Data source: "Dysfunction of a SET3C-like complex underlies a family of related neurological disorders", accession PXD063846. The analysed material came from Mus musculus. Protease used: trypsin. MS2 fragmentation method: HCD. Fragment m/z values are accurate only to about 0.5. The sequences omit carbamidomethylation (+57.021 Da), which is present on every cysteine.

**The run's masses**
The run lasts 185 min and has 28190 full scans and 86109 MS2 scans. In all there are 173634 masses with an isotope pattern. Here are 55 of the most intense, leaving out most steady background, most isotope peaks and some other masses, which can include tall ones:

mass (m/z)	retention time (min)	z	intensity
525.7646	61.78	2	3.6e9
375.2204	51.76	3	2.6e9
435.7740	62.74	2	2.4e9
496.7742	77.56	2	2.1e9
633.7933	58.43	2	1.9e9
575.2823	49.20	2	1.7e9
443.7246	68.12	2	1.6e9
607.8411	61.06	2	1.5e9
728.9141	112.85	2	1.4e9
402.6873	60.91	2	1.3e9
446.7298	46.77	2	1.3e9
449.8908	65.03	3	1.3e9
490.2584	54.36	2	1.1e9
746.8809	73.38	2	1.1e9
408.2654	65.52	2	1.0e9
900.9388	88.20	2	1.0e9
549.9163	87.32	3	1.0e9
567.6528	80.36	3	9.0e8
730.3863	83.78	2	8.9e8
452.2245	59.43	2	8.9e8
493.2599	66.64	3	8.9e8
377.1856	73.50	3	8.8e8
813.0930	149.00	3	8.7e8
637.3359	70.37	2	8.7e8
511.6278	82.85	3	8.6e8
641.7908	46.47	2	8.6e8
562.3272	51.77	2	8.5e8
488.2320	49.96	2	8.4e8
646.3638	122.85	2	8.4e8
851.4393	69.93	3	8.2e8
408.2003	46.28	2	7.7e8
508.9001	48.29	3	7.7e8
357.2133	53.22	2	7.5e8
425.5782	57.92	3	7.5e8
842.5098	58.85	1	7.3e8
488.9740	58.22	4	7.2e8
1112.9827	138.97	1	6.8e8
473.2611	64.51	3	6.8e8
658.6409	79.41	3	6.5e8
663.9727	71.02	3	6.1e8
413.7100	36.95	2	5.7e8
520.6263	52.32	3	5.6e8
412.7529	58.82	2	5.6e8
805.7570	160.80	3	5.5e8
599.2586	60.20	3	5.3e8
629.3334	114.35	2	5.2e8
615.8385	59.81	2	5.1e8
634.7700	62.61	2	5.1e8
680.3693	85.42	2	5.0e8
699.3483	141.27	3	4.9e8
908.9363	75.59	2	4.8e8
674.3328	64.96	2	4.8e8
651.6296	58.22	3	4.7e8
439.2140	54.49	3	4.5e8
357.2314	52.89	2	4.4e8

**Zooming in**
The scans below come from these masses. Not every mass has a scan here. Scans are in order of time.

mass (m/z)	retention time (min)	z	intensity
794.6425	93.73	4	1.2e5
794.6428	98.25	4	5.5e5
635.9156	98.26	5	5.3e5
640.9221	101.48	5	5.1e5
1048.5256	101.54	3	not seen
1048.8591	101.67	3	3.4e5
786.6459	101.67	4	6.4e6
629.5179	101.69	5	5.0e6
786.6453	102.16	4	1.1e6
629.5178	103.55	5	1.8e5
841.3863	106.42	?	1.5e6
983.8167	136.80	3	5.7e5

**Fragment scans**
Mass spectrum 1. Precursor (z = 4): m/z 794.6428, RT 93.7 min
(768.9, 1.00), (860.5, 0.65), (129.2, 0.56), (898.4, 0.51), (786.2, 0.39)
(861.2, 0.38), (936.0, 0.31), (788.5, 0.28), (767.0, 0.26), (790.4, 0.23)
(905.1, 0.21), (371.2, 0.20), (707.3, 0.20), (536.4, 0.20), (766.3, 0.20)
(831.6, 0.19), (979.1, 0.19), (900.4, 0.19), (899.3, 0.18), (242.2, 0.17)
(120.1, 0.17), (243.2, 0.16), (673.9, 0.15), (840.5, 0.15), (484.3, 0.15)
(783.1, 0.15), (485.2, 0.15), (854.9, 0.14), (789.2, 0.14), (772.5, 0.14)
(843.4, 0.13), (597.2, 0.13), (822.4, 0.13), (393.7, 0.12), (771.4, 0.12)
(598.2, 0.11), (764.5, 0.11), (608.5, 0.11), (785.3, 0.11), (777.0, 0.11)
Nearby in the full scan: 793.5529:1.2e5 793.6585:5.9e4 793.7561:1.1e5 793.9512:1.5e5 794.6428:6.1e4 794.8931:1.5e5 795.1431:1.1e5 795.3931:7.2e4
Assigned peaks: 120.1 = immonium F, 242.2 = b2, 371.2 = b3, 393.7 = y6(2+), 484.3 = b4, 536.4 = y9(2+), 673.9 = y11(2+), 707.3 = y18(3+), 786.2 = y6, 788.5 = y21(3+), 790.4 = precursor-H2O(4+), 831.6 = y22(3+) or y14-H2O(2+), 840.5 = y14(2+), 860.5 = y23(3+), 898.4 = y24(3+), 936.0 = y25(3+)
Top candidate: IKELISEGADVNVKDFAGW[Dioxidation]TALHEACNR [more likely than not]

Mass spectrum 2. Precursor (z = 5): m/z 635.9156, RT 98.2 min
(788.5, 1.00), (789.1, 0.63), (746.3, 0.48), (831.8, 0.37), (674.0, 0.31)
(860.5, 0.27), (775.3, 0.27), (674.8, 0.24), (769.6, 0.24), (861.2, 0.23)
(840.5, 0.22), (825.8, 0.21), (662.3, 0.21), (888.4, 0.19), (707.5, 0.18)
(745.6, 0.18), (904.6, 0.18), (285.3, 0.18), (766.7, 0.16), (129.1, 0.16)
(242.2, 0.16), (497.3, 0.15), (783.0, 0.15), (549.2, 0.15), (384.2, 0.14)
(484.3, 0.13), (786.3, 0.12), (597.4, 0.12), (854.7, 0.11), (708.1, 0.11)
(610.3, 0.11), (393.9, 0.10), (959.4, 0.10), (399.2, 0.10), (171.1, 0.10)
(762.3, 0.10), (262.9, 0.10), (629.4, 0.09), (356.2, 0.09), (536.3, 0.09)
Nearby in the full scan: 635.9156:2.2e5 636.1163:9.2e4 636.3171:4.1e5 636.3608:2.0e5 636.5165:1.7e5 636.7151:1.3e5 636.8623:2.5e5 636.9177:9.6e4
Assigned peaks: 242.2 = b2, 393.9 = y6(2+), 484.3 = b4, 536.3 = y9(2+), 597.4 = b5, 674.0 = y11(2+), 707.5 = y18(3+), 769.6 = y20(3+), 786.3 = y6, 788.5 = y21(3+), 840.5 = y14(2+), 860.5 = y23(3+), 904.6 = y15(2+)
Top candidate: IKELISEGADVNVKDFAGW[Dioxidation]TALHEACNR [more likely than not]

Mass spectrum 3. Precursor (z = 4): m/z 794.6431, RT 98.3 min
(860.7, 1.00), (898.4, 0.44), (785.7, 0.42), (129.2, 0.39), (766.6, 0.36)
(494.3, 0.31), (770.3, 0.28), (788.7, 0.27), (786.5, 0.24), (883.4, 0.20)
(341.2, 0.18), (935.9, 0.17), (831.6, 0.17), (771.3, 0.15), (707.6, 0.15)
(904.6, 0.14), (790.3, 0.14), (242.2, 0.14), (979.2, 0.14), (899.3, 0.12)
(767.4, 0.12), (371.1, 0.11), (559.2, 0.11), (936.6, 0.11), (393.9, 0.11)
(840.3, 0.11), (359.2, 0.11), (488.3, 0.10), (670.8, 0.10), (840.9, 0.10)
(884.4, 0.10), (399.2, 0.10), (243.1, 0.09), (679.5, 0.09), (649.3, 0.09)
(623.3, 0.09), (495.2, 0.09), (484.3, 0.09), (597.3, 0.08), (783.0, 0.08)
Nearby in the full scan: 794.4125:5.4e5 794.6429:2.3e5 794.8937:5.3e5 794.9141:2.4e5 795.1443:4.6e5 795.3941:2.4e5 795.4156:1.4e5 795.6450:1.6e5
Assigned peaks: 242.2 = b2, 371.1 = b3, 393.9 = y6(2+), 484.3 = b4, 597.3 = b5, 649.3 = y5, 707.6 = y18(3+), 788.7 = y21(3+), 790.3 = precursor-H2O(4+), 831.6 = y22(3+) or y14-H2O(2+), 840.3 = y14(2+), 860.7 = y23(3+), 898.4 = y24(3+), 904.6 = y15(2+)
Top candidate: IKELISEGADVNVKDFAGW[Dioxidation]TALHEACNR [less likely]

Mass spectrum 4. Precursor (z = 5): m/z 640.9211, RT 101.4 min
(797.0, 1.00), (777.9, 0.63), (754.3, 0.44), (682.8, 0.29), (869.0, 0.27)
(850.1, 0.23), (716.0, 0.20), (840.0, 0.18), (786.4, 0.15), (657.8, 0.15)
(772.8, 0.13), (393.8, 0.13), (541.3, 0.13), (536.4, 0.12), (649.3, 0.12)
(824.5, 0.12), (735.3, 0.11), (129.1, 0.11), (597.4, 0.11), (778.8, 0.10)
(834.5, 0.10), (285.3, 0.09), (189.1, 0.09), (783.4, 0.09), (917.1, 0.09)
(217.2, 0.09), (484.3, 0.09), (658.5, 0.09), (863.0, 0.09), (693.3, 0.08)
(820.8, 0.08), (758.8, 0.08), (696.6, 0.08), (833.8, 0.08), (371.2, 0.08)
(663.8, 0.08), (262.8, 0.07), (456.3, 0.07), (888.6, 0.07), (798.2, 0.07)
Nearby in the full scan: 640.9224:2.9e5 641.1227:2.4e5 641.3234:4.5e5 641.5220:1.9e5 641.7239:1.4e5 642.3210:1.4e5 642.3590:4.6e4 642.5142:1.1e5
Assigned peaks: nothing assigned
Top candidate: unidentified

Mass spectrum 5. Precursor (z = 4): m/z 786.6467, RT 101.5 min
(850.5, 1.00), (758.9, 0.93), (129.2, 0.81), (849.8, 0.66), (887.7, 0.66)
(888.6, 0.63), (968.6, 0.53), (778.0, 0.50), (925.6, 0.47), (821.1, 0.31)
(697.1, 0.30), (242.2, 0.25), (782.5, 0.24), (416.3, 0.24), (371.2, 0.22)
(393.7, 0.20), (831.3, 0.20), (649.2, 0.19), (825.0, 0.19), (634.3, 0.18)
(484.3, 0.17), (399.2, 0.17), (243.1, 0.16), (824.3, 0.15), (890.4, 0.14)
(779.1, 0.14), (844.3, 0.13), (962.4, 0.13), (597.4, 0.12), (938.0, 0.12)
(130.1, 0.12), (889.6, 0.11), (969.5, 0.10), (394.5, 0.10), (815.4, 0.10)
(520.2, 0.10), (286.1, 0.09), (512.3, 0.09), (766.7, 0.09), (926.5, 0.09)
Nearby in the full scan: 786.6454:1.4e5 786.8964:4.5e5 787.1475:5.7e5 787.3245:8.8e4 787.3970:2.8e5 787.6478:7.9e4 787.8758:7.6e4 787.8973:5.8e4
Assigned peaks: 242.2 = b2, 371.2 = b3, 393.7 = y6(2+), 484.3 = b4, 520.2 = y4, 597.4 = b5, 649.2 = y5, 697.1 = y18(3+), 758.9 = y20(3+), 778.0 = y21(3+), 782.5 = precursor-H2O(4+), 821.1 = y22(3+), 824.3 = y14(2+), 849.8 = y23(3+), 887.7 = y24(3+), 925.6 = y25(3+), 938.0 = y16(2+), 968.6 = y26(3+)
Top candidate: IKELISEGADVNVKDFAGWTALHEACNR [almost certain]

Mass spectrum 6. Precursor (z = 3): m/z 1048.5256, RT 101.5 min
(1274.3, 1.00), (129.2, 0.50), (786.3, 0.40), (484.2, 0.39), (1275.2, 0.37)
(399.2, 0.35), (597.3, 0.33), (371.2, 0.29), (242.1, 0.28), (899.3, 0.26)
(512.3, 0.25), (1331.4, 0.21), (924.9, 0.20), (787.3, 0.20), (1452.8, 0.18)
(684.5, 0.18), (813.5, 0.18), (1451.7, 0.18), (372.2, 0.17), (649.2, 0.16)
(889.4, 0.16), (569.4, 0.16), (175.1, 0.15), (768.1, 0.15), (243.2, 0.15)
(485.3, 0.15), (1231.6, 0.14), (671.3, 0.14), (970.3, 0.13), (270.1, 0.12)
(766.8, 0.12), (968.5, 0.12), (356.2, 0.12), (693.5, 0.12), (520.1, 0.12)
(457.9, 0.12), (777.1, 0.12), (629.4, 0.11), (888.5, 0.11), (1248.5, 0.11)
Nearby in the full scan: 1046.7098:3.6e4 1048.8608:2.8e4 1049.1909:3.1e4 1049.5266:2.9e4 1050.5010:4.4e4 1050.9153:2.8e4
Same neutral mass as scan 5, in a different charge state and at about the same time. Recurring here: scan 5's b2, b3, b4, b5, y4, y5 and y26(3+).
Assigned peaks: 175.1 = y1, 242.1 = b2, 371.2 = b3, 484.2 = b4, 485.3 = b4 13C, 520.1 = y4, 569.4 = a5 or b11-H2O(2+), 597.3 = b5, 629.4 = y10(2+), 649.2 = y5, 684.5 = b6, 693.5 = y12(2+), 766.8 = y13(2+), 786.3 = y6, 787.3 = y6 13C, 813.5 = b7, 888.5 = y15(2+), 899.3 = y7, 968.5 = y26(3+), 970.3 = y8, 1248.5 = b23(2+), 1274.3 = y23(2+), 1451.7 = y26(2+)
Top candidate: IKELISEGADVNVKDFAGWTALHEACNR [almost certain]

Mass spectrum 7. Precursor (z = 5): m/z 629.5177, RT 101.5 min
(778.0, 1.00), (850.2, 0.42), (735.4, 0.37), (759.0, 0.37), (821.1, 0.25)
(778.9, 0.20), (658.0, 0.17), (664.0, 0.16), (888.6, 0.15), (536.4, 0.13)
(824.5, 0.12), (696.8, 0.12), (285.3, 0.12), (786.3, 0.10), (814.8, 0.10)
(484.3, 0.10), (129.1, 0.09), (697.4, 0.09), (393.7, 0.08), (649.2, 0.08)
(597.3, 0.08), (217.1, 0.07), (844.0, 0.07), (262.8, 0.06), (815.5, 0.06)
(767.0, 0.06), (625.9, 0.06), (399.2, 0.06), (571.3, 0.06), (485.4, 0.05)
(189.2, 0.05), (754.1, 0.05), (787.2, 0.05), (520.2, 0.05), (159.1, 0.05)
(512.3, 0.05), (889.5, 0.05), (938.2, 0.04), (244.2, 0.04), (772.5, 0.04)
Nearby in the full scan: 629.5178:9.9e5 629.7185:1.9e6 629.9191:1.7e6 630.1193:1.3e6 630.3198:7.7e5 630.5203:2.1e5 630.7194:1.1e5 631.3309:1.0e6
The same neutral mass as scan 6, in a different charge state and at about the same time. The peaks in common include that scan's b4, b5, y4, y5, y6, y13(2+) and y15(2+).
Assigned peaks: 159.1 = immonium W, 393.7 = y6(2+), 484.3 = b4, 520.2 = y4, 536.4 = y9(2+), 597.3 = b5, 649.2 = y5, 658.0 = y11(2+) or y17-H2O(3+), 664.0 = y17(3+), 696.8 = y18(3+), 735.4 = y19(3+), 759.0 = y20(3+), 767.0 = y13(2+), 778.0 = y21(3+), 786.3 = y6, 787.2 = y6 13C, 821.1 = y22(3+), 824.5 = y14(2+), 850.2 = y23(3+), 888.6 = y15(2+), 938.2 = y16(2+)
Top candidate: IKELISEGADVNVKDFAGWTALHEACNR [almost certain]

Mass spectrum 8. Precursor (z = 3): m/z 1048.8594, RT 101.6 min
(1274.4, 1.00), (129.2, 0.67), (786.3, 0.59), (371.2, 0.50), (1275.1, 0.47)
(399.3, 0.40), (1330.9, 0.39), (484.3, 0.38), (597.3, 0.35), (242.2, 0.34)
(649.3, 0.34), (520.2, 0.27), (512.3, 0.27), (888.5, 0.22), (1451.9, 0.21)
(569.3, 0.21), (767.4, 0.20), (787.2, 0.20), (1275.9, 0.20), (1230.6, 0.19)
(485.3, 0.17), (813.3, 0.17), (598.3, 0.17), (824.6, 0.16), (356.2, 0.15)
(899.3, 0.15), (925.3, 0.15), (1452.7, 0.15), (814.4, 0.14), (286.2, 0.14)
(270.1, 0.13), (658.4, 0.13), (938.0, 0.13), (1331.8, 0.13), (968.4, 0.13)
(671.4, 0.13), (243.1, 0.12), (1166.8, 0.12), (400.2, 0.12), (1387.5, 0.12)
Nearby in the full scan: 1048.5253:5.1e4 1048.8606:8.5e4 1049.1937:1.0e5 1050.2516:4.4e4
Assigned peaks: 242.2 = b2, 371.2 = b3, 484.3 = b4, 520.2 = y4, 569.3 = a5 or b11-H2O(2+), 597.3 = b5, 598.3 = b5 13C, 649.3 = y5, 786.3 = y6, 787.2 = y6 13C, 813.3 = b7, 824.6 = y14(2+), 888.5 = y15(2+), 899.3 = y7, 925.3 = y25(3+), 938.0 = y16(2+), 968.4 = y26(3+), 1230.6 = y22(2+), 1274.4 = y23(2+), 1330.9 = y24(2+), 1387.5 = y25(2+), 1451.9 = y26(2+)
Top candidate: IKELISEGADVNVKDFAGWTALHEACNR isolated at M+1 [almost certain]

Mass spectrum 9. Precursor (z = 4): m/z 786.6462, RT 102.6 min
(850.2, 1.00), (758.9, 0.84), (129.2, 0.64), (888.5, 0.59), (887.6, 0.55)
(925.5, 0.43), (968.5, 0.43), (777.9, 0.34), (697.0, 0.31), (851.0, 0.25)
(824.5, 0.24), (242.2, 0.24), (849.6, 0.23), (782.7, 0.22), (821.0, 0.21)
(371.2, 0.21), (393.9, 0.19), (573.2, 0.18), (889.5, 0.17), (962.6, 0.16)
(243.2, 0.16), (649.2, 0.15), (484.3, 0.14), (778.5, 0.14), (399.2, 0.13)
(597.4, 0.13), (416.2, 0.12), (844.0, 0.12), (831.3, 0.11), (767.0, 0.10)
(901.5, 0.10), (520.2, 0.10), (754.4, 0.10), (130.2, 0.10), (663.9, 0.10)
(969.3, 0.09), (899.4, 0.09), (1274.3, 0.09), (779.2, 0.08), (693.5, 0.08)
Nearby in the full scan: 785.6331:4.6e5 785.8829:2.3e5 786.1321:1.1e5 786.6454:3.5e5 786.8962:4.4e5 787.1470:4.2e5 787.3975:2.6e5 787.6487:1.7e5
The same neutral mass as scan 6, in a different charge state. The peaks in common include scan 6's y4, y5, y7, y12(2+), y13(2+), y15(2+), y23(2+) and y26(3+).
Assigned peaks: 242.2 = b2, 371.2 = b3, 393.9 = y6(2+), 484.3 = b4, 520.2 = y4, 597.4 = b5, 649.2 = y5, 663.9 = y17(3+), 693.5 = y12(2+), 697.0 = y18(3+), 758.9 = y20(3+), 767.0 = y13(2+), 777.9 = y21(3+), 821.0 = y22(3+), 824.5 = y14(2+), 850.2 = y23(3+), 887.6 = y24(3+), 888.5 = y15(2+), 899.4 = y7, 925.5 = y25(3+), 968.5 = y26(3+), 1274.3 = y23(2+)
Top candidate: IKELISEGADVNVKDFAGWTALHEACNR [almost certain]

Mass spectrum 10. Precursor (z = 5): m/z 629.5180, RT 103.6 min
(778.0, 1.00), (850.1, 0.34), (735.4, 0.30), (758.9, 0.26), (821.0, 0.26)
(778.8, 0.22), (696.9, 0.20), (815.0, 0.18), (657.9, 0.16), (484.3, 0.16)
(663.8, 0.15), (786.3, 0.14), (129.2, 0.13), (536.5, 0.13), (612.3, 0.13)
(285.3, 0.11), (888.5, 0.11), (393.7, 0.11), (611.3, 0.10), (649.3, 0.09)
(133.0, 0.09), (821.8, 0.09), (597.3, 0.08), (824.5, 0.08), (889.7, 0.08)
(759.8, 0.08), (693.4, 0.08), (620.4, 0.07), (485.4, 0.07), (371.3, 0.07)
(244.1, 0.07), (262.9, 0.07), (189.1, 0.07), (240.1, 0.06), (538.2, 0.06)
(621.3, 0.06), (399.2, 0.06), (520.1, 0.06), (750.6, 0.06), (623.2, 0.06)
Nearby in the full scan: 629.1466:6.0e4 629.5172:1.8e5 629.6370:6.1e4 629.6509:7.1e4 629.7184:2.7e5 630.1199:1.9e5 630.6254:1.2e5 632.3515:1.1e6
Same neutral mass as scan 6, at another charge, but 2 min later. The peaks in common include scan 6's b3, b4, b5, y4, y5, y6, y12(2+) and y15(2+).
Assigned peaks: 371.3 = b3, 393.7 = y6(2+), 484.3 = b4, 520.1 = y4, 536.5 = y9(2+), 538.2 = b15(3+), 597.3 = b5, 649.3 = y5, 657.9 = y11(2+) or y17-H2O(3+), 663.8 = y17(3+), 693.4 = y12(2+), 696.9 = y18(3+), 735.4 = y19(3+), 758.9 = y20(3+), 778.0 = y21(3+), 786.3 = y6, 821.0 = y22(3+), 824.5 = y14(2+), 850.1 = y23(3+), 888.5 = y15(2+)
Top candidate: IKELISEGADVNVKDFAGWTALHEACNR [almost certain]

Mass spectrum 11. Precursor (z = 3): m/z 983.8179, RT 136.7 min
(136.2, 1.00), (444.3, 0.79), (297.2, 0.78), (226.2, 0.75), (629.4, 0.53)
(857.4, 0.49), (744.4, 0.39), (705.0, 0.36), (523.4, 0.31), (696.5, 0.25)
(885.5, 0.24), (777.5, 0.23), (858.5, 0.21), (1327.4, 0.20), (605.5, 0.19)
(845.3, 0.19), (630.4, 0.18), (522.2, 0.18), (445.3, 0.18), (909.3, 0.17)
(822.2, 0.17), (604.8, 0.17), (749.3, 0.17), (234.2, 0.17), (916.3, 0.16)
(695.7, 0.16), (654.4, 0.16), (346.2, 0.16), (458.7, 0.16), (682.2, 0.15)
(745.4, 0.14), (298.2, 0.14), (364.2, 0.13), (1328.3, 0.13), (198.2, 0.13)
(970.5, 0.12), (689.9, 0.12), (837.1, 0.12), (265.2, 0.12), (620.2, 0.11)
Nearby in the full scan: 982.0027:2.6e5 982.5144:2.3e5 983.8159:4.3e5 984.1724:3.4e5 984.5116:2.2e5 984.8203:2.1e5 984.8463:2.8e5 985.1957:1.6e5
Assigned peaks: 136.2 = immonium Y, 198.2 = a2, 226.2 = b2, 234.2 = y2, 297.2 = b3, 444.3 = y4, 445.3 = y4 13C, 458.7 = b8(2+), 522.2 = b5, 523.4 = b9(2+), 604.8 = b10(2+), 629.4 = y6, 630.4 = y6 13C, 654.4 = b11(2+) or a6, 682.2 = b6, 689.9 = y13(2+), 705.0 = b12(2+), 744.4 = y7, 745.4 = y7 13C, 777.5 = b13-H2O(2+), 822.2 = y15(2+), 837.1 = b14(2+), 845.3 = b7, 857.4 = y8, 858.5 = y8 13C, 916.3 = b8, 970.5 = y9, 1327.4 = y23(2+)
Top candidate: PQAPQCYAEYVTYTGSYLLDGKPLSK [almost certain]

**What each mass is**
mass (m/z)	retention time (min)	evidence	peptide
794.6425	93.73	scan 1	IKELISEGADVNVKDFAGW[Dioxidation]TALHEACNR (uncertain)
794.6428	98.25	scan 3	IKELISEGADVNVKDFAGW[Dioxidation]TALHEACNR (only a guess)
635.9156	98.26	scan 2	IKELISEGADVNVKDFAGW[Dioxidation]TALHEACNR (uncertain)
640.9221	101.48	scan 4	unknown
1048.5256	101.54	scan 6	IKELISEGADVNVKDFAGWTALHEACNR
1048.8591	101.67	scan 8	IKELISEGADVNVKDFAGWTALHEACNR isolated at M+1
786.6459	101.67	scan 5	IKELISEGADVNVKDFAGWTALHEACNR
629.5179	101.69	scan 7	IKELISEGADVNVKDFAGWTALHEACNR
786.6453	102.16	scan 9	IKELISEGADVNVKDFAGWTALHEACNR
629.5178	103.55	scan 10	IKELISEGADVNVKDFAGWTALHEACNR
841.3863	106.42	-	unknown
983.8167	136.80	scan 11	PQAPQCYAEYVTYTGSYLLDGKPLSK